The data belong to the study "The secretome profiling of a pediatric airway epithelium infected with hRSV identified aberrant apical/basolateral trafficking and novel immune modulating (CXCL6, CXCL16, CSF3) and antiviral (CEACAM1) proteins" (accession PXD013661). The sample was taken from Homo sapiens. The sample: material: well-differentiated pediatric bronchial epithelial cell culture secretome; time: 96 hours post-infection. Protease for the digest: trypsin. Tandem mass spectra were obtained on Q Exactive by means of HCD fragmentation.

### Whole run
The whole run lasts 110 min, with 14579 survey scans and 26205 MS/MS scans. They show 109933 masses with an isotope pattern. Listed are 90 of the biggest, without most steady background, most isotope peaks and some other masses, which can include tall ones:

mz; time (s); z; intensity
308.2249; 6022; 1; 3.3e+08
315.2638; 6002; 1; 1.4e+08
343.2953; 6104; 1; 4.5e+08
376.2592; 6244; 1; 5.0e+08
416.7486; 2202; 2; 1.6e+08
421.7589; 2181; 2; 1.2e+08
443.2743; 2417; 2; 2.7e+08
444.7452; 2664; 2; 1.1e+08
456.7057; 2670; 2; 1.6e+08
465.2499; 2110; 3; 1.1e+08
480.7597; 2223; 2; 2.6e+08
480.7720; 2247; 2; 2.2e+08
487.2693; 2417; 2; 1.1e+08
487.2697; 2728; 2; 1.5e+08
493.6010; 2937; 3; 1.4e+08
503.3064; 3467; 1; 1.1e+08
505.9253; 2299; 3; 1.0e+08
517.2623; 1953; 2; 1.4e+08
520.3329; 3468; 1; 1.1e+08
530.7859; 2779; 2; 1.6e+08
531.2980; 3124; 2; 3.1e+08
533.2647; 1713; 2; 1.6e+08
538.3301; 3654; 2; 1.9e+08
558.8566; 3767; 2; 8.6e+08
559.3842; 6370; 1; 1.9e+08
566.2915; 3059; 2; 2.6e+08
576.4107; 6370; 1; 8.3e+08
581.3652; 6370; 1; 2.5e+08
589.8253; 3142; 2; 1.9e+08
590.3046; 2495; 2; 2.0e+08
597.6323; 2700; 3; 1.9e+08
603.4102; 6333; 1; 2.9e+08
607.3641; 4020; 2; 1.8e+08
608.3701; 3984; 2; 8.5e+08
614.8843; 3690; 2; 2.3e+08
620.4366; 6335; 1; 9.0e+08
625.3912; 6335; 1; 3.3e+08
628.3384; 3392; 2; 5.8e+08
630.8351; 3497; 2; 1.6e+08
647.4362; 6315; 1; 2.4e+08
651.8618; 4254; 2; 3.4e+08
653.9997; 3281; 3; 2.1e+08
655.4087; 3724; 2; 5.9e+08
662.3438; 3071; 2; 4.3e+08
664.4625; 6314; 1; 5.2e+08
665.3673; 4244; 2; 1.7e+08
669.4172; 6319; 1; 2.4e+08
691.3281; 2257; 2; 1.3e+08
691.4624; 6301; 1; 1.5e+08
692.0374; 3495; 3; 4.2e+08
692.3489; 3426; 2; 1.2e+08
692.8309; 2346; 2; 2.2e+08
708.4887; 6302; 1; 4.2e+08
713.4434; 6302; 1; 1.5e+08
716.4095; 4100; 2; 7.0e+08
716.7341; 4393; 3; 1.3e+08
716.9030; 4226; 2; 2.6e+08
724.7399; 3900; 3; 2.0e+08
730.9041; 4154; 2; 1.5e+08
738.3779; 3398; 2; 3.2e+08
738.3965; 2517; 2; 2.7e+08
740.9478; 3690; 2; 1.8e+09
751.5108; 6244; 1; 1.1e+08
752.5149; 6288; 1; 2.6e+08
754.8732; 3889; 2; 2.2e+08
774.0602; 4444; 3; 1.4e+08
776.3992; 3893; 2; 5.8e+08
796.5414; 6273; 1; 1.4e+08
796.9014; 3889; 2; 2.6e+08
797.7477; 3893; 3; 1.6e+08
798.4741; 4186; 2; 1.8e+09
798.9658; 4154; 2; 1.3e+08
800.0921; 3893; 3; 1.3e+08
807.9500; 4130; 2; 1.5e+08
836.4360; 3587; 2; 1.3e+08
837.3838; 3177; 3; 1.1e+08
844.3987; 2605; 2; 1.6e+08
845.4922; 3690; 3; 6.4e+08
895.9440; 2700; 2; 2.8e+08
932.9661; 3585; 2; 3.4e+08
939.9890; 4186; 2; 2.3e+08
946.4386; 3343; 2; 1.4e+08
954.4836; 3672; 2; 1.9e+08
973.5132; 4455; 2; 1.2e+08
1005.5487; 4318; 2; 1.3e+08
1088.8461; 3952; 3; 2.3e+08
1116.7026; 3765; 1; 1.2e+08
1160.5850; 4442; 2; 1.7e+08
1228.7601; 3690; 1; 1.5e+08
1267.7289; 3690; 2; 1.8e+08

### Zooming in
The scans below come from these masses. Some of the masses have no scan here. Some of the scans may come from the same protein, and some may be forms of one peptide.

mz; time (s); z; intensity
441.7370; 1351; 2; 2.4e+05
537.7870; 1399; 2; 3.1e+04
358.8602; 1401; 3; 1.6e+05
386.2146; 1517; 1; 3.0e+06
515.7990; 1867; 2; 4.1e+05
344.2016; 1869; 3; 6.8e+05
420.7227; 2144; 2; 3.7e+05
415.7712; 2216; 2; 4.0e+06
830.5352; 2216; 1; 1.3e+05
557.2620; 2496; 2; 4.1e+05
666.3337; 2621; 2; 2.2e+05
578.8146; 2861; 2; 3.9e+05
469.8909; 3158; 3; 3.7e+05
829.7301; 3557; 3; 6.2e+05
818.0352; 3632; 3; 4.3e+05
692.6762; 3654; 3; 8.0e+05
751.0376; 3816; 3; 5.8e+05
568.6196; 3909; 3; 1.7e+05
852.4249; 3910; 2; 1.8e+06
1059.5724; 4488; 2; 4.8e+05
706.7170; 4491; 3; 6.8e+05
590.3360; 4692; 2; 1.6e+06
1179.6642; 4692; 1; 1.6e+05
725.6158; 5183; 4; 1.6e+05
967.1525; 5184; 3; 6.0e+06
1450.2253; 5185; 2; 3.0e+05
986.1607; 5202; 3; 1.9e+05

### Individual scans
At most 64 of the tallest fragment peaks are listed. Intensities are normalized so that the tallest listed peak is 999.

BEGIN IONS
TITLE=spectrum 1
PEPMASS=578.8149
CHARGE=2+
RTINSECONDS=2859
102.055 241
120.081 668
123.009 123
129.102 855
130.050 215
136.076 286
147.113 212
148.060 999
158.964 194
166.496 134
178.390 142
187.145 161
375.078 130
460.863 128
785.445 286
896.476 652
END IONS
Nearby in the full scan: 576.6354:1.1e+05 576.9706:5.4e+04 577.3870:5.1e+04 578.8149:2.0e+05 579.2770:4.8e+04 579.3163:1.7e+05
Best candidate: EELLPKEGNK (fairly confident)
From: Trafficking protein particle complex subunit 10 (TRAPPC10, P48553)
Interpreted peaks:
* 102.055 = a1
* 129.102 = y1-H2O
* 147.113 = y1
* 785.445 = y7
* 896.476 = b8

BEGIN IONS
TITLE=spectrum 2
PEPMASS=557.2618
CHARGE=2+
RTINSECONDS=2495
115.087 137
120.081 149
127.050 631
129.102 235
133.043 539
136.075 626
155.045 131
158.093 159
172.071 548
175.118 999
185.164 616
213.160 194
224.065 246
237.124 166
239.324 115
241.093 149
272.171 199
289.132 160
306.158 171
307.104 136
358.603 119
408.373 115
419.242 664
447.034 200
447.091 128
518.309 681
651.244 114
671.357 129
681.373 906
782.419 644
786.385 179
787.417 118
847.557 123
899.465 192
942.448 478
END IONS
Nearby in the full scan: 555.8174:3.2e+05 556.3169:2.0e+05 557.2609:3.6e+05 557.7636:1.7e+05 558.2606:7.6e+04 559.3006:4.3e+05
Best candidate: GNC[+57.0215]TYVLMR (confident)
From: Mucin-5B (MUC5B, Q9HC84)
Interpreted peaks:
* 133.043 = imm C(cam)
* 136.075 = imm Y
* 155.045 = b2-NH3
* 158.093 = y1-NH3
* 172.071 = b2
* 175.118 = y1
* 185.164 = int(VL-CO)
* 213.160 = int(VL)
* 289.132 = y2-NH3
* 306.158 = y2
* 419.242 = y3
* 518.309 = y4
* 681.373 = y5
* 782.419 = y6
* 942.448 = y7

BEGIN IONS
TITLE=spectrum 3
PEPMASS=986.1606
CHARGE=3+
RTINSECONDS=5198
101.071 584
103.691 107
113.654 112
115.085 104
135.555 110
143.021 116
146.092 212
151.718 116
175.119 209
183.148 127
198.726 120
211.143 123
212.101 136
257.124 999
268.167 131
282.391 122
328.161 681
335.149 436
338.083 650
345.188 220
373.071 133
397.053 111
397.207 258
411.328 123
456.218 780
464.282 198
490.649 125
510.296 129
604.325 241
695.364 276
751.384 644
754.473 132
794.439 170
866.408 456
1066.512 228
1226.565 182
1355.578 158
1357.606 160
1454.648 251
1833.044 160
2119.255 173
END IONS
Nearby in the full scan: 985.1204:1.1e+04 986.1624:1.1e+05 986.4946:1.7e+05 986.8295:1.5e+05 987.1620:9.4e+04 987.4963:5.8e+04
Best candidate: [+57.0215]-AQAQPGVPLGELGQVVEC[+57.0215]SLDFGLVC[+57.0215]R (tentative)
From: Mucin-5B (MUC5B, Q9HC84), if the peptide is right
Interpreted peaks:
* 101.071 = a1
* 175.119 = y1
* 183.148 = int(PL-CO)
* 211.143 = int(PL)
* 257.124 = b2
* 268.167 = int(PLG)
* 328.161 = b3
* 335.149 = y2
* 397.207 = int(PLGE)
* 456.218 = b4
* 464.282 = int(PGVPL)
* 604.325 = y5
* 751.384 = y6
* 866.408 = y7
* 1226.565 = y10

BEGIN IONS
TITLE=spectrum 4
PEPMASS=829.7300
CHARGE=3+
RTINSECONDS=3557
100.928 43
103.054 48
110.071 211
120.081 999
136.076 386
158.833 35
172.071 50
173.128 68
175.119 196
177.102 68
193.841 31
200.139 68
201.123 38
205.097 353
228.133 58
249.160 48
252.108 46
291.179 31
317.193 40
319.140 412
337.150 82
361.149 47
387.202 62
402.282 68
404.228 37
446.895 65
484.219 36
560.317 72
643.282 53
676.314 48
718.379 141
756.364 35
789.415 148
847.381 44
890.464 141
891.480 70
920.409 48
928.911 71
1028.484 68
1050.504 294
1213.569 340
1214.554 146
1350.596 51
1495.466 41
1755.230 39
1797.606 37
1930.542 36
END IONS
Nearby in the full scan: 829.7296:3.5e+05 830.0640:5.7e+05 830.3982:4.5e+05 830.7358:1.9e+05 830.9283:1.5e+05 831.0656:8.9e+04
Best candidate: FGNLSLYLDNHYC[+57.0215]TASATAAAAR (confident)
From: Mucin-5B (MUC5B, Q9HC84)
Interpreted peaks:
* 110.071 = imm H
* 120.081 = imm F
* 136.076 = imm Y
* 172.071 = int(GN)
* 173.128 = int(LS-CO)
* 175.119 = y1
* 177.102 = a2
* 200.139 = int(NL-CO)
* 201.123 = int(LS)
* 205.097 = b2
* 228.133 = int(NL)
* 252.108 = int(NH)
* 317.193 = y3
* 319.140 = b3
* 560.317 = y6
* 718.379 = y8
* 789.415 = y9
* 890.464 = y10
* 920.409 = b16-NH3^2
* 928.911 = b16^2
* 1028.484 = y19^2
* 1050.504 = y11
* 1213.569 = y12
* 1350.596 = y13

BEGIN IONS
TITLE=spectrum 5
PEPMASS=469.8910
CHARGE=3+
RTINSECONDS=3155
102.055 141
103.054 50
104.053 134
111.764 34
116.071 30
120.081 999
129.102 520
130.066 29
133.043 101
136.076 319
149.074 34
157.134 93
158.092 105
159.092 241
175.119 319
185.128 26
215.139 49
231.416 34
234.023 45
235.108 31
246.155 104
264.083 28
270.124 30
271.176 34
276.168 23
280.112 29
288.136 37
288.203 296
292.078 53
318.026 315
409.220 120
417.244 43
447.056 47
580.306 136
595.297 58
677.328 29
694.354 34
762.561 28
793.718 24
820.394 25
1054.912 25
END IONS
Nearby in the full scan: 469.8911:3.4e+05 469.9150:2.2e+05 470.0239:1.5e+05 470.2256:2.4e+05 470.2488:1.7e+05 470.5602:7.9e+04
Best candidate: FKMC[+57.0215]FNYEIR (confident)
From: Mucin-5B (MUC5B, Q9HC84)
Interpreted peaks:
* 102.055 = imm E
* 104.053 = imm M
* 120.081 = imm F
* 133.043 = imm C(cam)
* 136.076 = imm Y
* 158.092 = y1-NH3
* 175.119 = y1
* 264.083 = int(MC[+57.0215]-CO)
* 271.176 = y2-NH3
* 276.168 = b2
* 288.203 = y2
* 292.078 = int(MC[+57.0215])
* 417.244 = y3
* 580.306 = y4
* 677.328 = y5-NH3
* 694.354 = y5

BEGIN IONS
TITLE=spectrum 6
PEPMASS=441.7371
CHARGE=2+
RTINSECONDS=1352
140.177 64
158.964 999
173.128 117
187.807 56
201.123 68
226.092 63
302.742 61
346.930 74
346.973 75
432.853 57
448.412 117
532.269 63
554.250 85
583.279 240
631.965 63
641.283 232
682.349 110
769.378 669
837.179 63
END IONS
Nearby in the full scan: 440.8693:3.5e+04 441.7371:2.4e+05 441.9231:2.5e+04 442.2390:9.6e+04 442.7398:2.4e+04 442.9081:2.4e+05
Best candidate: unidentified

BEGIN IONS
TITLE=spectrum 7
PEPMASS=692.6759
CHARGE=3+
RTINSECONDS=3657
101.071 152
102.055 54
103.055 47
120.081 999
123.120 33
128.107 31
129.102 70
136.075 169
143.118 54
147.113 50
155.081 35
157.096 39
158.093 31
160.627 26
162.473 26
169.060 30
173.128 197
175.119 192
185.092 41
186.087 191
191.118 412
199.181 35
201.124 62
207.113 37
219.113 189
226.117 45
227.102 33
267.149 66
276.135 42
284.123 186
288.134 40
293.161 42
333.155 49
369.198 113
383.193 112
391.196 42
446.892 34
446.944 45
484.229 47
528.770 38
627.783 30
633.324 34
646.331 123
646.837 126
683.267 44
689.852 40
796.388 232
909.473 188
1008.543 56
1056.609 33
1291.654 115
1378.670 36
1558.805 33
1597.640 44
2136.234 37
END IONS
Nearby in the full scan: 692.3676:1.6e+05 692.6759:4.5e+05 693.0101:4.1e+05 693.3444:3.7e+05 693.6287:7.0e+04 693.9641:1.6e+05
Best candidate: AFGQFFSPGEVIYNKTDR (confident)
From: Mucin-5B (MUC5B, Q9HC84)
Interpreted peaks:
* 101.071 = imm Q
* 102.055 = imm E
* 120.081 = imm F
* 136.075 = imm Y
* 155.081 = int(PG)
* 157.096 = int(SP-CO)
* 158.093 = y1-NH3
* 175.119 = y1
* 185.092 = int(SP)
* 186.087 = int(GQ)
* 191.118 = a2
* 219.113 = b2
* 276.135 = b3
* 284.123 = int(PGE)
* 333.155 = int(FGQ)
* 383.193 = int(PGEV)
* 391.196 = y3
* 633.324 = y5
* 646.331 = y11^2
* 646.837 = y11^2 isotope
* 689.852 = y12^2
* 796.388 = y6
* 909.473 = y7
* 1008.543 = y8
* 1291.654 = y11
* 1378.670 = y12

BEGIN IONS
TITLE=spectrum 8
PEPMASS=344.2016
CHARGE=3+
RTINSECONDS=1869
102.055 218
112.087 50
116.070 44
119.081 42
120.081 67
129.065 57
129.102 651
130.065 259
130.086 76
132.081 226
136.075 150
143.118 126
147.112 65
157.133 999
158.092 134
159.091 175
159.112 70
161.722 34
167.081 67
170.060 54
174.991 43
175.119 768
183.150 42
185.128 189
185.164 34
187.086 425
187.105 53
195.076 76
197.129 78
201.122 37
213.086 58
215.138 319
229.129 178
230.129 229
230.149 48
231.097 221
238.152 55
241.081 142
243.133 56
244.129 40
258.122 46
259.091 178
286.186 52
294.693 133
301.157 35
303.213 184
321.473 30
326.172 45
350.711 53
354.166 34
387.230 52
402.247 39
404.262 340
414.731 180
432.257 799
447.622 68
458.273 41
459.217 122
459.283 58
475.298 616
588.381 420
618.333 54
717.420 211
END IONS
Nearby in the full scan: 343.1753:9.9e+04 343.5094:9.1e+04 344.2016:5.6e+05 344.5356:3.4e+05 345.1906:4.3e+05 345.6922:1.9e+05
Best candidate: ALEELATKR (confident)
From: Tubulin polymerization-promoting protein family member 3 (TPPP3, Q9BW30)
Interpreted peaks:
* 102.055 = imm E
* 112.087 = imm R-NH3
* 157.133 = a2
* 158.092 = y1-NH3
* 175.119 = y1
* 185.128 = b2
* 215.138 = int(LE-CO)
* 230.149 = int(TK)
* 231.097 = int(EE-CO)
* 238.152 = y4^2
* 241.081 = int(EE-H2O)
* 243.133 = int(LE)
* 259.091 = int(EE)
* 286.186 = y2-NH3
* 294.693 = y5^2
* 303.213 = y2
* 387.230 = y3-NH3
* 404.262 = y3
* 414.731 = y7-H2O^2
* 458.273 = y4-NH3
* 475.298 = y4
* 588.381 = y5
* 717.420 = y6

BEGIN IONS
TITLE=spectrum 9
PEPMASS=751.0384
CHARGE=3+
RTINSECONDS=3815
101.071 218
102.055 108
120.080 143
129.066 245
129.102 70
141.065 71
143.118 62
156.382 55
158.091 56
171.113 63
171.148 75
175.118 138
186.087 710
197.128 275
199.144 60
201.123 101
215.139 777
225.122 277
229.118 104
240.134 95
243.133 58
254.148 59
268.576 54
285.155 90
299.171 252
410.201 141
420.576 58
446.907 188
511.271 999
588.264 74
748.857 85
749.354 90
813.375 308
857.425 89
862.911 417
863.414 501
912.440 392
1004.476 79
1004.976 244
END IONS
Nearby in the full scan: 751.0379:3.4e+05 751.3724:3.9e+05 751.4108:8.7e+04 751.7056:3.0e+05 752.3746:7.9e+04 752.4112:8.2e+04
Best candidate: ELGQVVEC[+57.0215]SLDFGLVC[+57.0215]RNR (fairly confident)
From: Mucin-5B (MUC5B, Q9HC84)
Interpreted peaks:
* 101.071 = imm Q
* 102.055 = a1
* 120.080 = imm F
* 143.118 = int(LG-CO)
* 158.091 = y1-NH3
* 171.113 = int(LG)
* 171.148 = int(VV-CO)
* 175.118 = y1
* 186.087 = int(GQ)
* 199.144 = int(VV)
* 201.123 = int(SL)
* 215.139 = a2
* 225.122 = b2-H2O
* 229.118 = int(VE)
* 243.133 = b2
* 285.155 = int(GQV)
* 299.171 = int(LGQ)
* 410.201 = b4-H2O
* 511.271 = y8^2
* 588.264 = y4-NH3
* 748.857 = y12^2
* 749.354 = y12^2 isotope
* 813.375 = y13^2
* 862.911 = y14^2
* 863.414 = y14^2 isotope
* 912.440 = y15^2
* 1004.976 = y17^2

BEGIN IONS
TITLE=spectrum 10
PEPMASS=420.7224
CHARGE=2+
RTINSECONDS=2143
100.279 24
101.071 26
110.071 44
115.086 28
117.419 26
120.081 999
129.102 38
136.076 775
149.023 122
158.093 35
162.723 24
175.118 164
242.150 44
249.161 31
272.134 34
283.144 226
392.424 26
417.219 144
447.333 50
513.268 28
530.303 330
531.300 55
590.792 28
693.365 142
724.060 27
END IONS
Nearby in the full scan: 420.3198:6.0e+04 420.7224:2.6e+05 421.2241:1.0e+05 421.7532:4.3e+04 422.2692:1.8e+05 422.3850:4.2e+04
Best candidate: unidentified

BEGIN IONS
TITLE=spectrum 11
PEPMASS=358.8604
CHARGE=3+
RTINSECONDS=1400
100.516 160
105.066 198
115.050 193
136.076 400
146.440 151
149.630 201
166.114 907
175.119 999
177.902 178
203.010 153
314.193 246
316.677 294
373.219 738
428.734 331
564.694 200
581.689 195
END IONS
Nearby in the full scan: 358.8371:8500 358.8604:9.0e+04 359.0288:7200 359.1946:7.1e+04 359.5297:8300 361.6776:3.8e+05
Best candidate: GGSQLSVDRR (confident)
From: Peroxidasin homolog (PXDN, Q92626)
Interpreted peaks:
* 115.050 = b2
* 166.114 = y2^2
* 175.119 = y1
* 314.193 = y2-NH3
* 316.677 = y5^2
* 373.219 = y6^2
* 428.734 = y7-NH3^2

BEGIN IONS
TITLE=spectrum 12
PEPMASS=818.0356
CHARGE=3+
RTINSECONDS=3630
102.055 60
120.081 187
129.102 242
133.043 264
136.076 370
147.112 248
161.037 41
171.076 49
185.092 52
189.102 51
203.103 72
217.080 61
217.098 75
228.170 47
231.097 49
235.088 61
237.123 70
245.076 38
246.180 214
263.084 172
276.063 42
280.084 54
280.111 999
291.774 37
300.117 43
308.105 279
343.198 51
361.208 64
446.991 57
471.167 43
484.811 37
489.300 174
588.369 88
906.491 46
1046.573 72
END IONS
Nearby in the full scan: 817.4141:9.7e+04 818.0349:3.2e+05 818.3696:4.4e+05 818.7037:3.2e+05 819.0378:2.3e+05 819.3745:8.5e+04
Best candidate: C[+57.0215]FYTTDTEC[+57.0215]DLTDEIVKDVK (fairly confident)
From: Tissue factor (F3, P13726)
Interpreted peaks:
* 102.055 = imm E
* 120.081 = imm F
* 129.102 = y1-H2O
* 133.043 = a1
* 136.076 = imm Y
* 147.112 = y1
* 185.092 = int(TT-H2O)
* 203.103 = int(TT)
* 217.080 = int(TD)
* 228.170 = y2-H2O
* 231.097 = int(TE)
* 245.076 = int(DE)
* 246.180 = y2
* 276.063 = int(C[+57.0215]D)
* 280.111 = a2
* 308.105 = b2
* 343.198 = y3-H2O
* 361.208 = y3
* 471.167 = b3
* 489.300 = y4
* 588.369 = y5
* 1046.573 = y9

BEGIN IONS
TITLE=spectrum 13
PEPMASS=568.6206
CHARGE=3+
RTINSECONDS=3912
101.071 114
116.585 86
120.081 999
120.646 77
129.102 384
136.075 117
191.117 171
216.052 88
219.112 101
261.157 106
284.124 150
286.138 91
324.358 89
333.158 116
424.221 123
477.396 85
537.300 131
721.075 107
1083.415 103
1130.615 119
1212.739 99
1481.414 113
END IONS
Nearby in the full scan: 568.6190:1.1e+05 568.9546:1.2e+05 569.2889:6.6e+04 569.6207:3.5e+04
Compared with scan 7, this peptide measures about 372.17 Da lighter. Shared peaks include that scan's b2. Moved by the same mass: scan 7's y5 to 261.157 (y2 here), y6 to 424.221 (y3 here), y7 to 537.300 (y4 here).
Best candidate: AFGQFFSPGEVIYNK (fairly confident)
From: Mucin-5B (MUC5B, Q9HC84)
Interpreted peaks:
* 101.071 = imm Q
* 120.081 = imm F
* 129.102 = y1-H2O
* 136.075 = imm Y
* 191.117 = a2
* 219.112 = b2
* 261.157 = y2
* 284.124 = int(PGE)
* 286.138 = int(GEV)
* 333.158 = int(FGQ)
* 424.221 = y3
* 537.300 = y4

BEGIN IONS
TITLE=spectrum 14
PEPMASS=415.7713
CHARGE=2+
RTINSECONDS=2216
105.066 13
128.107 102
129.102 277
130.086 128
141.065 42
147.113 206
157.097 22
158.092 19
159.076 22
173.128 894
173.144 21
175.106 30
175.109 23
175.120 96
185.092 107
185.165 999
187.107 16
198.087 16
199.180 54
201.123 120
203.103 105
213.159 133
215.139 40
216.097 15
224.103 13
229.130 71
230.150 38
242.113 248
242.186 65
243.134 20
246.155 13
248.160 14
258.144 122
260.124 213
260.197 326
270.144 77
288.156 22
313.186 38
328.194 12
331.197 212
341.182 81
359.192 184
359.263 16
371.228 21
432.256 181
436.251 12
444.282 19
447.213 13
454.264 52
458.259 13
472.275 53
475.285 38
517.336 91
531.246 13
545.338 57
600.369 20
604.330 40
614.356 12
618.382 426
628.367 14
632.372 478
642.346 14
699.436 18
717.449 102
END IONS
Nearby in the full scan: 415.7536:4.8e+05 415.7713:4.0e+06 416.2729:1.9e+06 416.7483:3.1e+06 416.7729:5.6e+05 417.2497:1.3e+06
Best candidate: LVTTGVLK (fairly confident)
Interpreted peaks:
* 129.102 = y1-H2O
* 130.086 = y1-NH3
* 147.113 = y1
* 185.165 = a2
* 213.159 = b2
* 242.113 = int(TTG-H2O)
* 242.186 = y2-H2O
* 258.144 = int(TGV)
* 260.124 = int(TTG)
* 260.197 = y2
* 359.192 = int(VTTG)
* 359.263 = y3
* 371.228 = int(TGVL)
* 444.282 = a5
* 454.264 = b5-H2O
* 472.275 = b5
* 517.336 = y5
* 600.369 = y6-H2O
* 618.382 = y6
* 699.436 = y7-H2O
* 717.449 = y7

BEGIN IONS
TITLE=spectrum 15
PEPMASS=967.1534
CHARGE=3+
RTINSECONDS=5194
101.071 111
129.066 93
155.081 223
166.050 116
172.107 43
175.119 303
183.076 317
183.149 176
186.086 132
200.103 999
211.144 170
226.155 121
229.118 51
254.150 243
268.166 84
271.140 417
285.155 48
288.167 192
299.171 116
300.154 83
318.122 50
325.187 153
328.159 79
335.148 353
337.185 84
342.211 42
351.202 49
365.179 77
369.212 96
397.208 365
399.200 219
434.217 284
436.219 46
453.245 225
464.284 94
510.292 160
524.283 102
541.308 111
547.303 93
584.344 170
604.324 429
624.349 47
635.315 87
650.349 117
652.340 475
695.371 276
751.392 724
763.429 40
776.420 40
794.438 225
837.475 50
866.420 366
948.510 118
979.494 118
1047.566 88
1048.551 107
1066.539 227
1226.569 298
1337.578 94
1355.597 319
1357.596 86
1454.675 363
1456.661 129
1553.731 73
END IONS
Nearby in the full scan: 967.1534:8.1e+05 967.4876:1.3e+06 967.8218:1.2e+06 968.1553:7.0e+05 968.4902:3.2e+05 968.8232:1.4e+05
Best candidate: AQAQPGVPLGELGQVVEC[+57.0215]SLDFGLVC[+57.0215]R (confident)
From: Mucin-5B (MUC5B, Q9HC84)
Interpreted peaks:
* 101.071 = imm Q
* 155.081 = int(PG)
* 172.107 = a2
* 175.119 = y1
* 183.076 = b2-NH3
* 183.149 = int(PL-CO)
* 186.086 = int(GQ)
* 200.103 = b2
* 211.144 = int(PL)
* 229.118 = int(VE)
* 254.150 = int(PGV)
* 268.166 = int(PLG)
* 271.140 = b3
* 285.155 = int(GQV)
* 299.171 = int(LGQ)
* 300.154 = int(LGE)
* 318.122 = y2-NH3
* 328.159 = int(QAQ)
* 335.148 = y2
* 351.202 = int(PGVP)
* 397.208 = int(PLGE)
* 399.200 = b4
* 434.217 = y3
* 464.284 = int(PGVPL)
* 510.292 = int(PLGEL)
* 547.303 = y4
* 604.324 = y5
* 624.349 = a7
* 635.315 = b7-NH3
* 652.340 = b7
* 751.392 = y6
* 866.420 = y7
* 979.494 = y8
* 1048.551 = b11
* 1066.539 = y9
* 1226.569 = y10
* 1355.597 = y11
* 1454.675 = y12
* 1553.731 = y13

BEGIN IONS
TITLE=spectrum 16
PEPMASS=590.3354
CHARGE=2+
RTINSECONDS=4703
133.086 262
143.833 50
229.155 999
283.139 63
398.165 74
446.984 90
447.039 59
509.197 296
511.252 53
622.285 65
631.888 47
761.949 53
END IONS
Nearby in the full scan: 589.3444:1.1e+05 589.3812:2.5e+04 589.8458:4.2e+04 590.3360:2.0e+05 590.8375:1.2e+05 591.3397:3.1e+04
Best candidate: FSYLTKHKR (fairly confident)
From: Zinc finger protein 682 (ZNF682, O95780)
Interpreted peaks:
* 398.165 = b3
* 511.252 = b4

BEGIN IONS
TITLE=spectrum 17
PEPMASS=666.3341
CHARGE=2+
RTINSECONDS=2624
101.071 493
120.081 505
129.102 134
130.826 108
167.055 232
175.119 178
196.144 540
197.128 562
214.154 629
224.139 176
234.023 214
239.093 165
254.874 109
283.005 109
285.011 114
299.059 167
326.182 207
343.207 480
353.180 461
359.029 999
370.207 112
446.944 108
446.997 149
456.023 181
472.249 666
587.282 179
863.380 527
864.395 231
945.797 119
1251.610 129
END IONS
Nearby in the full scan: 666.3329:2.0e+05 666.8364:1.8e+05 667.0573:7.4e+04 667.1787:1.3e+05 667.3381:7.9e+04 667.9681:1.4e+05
Best candidate: QIQVFEDEPAR (confident)
From: Interleukin-1 receptor accessory protein (IL1RAP, Q9NPH3)
Interpreted peaks:
* 101.071 = a1
* 120.081 = imm F
* 175.119 = y1
* 214.154 = a2
* 224.139 = b2-H2O
* 326.182 = y3-NH3
* 343.207 = y3
* 353.180 = b3-NH3
* 370.207 = b3
* 472.249 = y4
* 587.282 = y5
* 863.380 = y7

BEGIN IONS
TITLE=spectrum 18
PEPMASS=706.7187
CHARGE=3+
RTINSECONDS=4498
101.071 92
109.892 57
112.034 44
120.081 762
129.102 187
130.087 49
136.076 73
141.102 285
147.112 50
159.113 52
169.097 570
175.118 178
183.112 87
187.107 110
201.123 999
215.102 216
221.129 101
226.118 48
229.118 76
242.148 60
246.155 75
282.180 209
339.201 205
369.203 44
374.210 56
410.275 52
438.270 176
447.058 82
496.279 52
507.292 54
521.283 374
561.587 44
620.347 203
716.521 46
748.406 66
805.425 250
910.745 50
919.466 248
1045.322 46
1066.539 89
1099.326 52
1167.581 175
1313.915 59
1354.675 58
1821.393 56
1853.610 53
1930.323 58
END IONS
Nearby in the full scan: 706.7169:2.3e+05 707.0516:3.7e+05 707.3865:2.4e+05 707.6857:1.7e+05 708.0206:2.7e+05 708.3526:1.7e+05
Best candidate: VDIPALGVSVTFNGQVFQAR (confident)
From: Mucin-5B (MUC5B, Q9HC84)
Interpreted peaks:
* 101.071 = imm Q
* 120.081 = imm F
* 141.102 = int(PA-CO)
* 169.097 = int(PA)
* 175.118 = y1
* 183.112 = int(VT-H2O)
* 187.107 = a2
* 201.123 = int(VT)
* 215.102 = b2
* 229.118 = int(DI)
* 242.148 = int(ALG)
* 246.155 = y2
* 282.180 = int(IPA)
* 339.201 = int(PALG)
* 374.210 = y3
* 438.270 = int(PALGV)
* 496.279 = b5
* 521.283 = y4
* 620.347 = y5
* 748.406 = y6
* 805.425 = y7
* 919.466 = y8
* 1066.539 = y9
* 1167.581 = y10

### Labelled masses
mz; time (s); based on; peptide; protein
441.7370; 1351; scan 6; unknown; -
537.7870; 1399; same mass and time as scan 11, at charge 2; GGSQLSVDRR; PXDN
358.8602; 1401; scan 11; GGSQLSVDRR; PXDN
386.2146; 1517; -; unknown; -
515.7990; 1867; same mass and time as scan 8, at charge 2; ALEELATKR; TPPP3
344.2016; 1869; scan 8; ALEELATKR; TPPP3
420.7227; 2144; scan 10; unknown; -
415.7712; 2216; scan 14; LVTTGVLK; -
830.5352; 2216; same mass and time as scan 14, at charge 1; LVTTGVLK; -
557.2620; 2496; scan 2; GNC[+57.0215]TYVLMR; MUC5B
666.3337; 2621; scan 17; QIQVFEDEPAR; IL1RAP
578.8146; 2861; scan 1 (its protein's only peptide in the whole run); EELLPKEGNK; TRAPPC10 (rests on one peptide)
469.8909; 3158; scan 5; FKMC[+57.0215]FNYEIR; MUC5B
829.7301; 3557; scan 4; FGNLSLYLDNHYC[+57.0215]TASATAAAAR; MUC5B
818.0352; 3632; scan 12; C[+57.0215]FYTTDTEC[+57.0215]DLTDEIVKDVK; F3
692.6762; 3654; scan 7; AFGQFFSPGEVIYNKTDR; MUC5B
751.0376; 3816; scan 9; ELGQVVEC[+57.0215]SLDFGLVC[+57.0215]RNR; MUC5B
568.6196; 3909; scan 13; AFGQFFSPGEVIYNK; MUC5B
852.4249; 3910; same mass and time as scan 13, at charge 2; AFGQFFSPGEVIYNK; MUC5B
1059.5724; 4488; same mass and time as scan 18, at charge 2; VDIPALGVSVTFNGQVFQAR; MUC5B
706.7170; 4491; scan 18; VDIPALGVSVTFNGQVFQAR; MUC5B
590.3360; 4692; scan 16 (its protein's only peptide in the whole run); FSYLTKHKR; ZNF682 (rests on one peptide)
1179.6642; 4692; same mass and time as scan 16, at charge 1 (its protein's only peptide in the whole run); FSYLTKHKR; ZNF682 (rests on one peptide)
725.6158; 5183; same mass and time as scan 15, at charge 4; AQAQPGVPLGELGQVVEC[+57.0215]SLDFGLVC[+57.0215]R; MUC5B
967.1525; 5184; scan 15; AQAQPGVPLGELGQVVEC[+57.0215]SLDFGLVC[+57.0215]R; MUC5B
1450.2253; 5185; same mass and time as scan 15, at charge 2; AQAQPGVPLGELGQVVEC[+57.0215]SLDFGLVC[+57.0215]R; MUC5B
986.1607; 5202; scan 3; [+57.0215]-AQAQPGVPLGELGQVVEC[+57.0215]SLDFGLVC[+57.0215]R (only a guess); MUC5B, if the peptide is right

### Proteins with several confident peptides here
- Scans 2, 4, 5, 7, 9, 13, 15 and 18: 8 peptides of Mucin-5B (MUC5B, Q9HC84). These scans cover residues 2372-2390, 2396-2405, 4176-4202, 4947-4964, 5095-5103, 5109-5131 and 5188-5207 of its 5762 residues. Scan 3 may belong here too.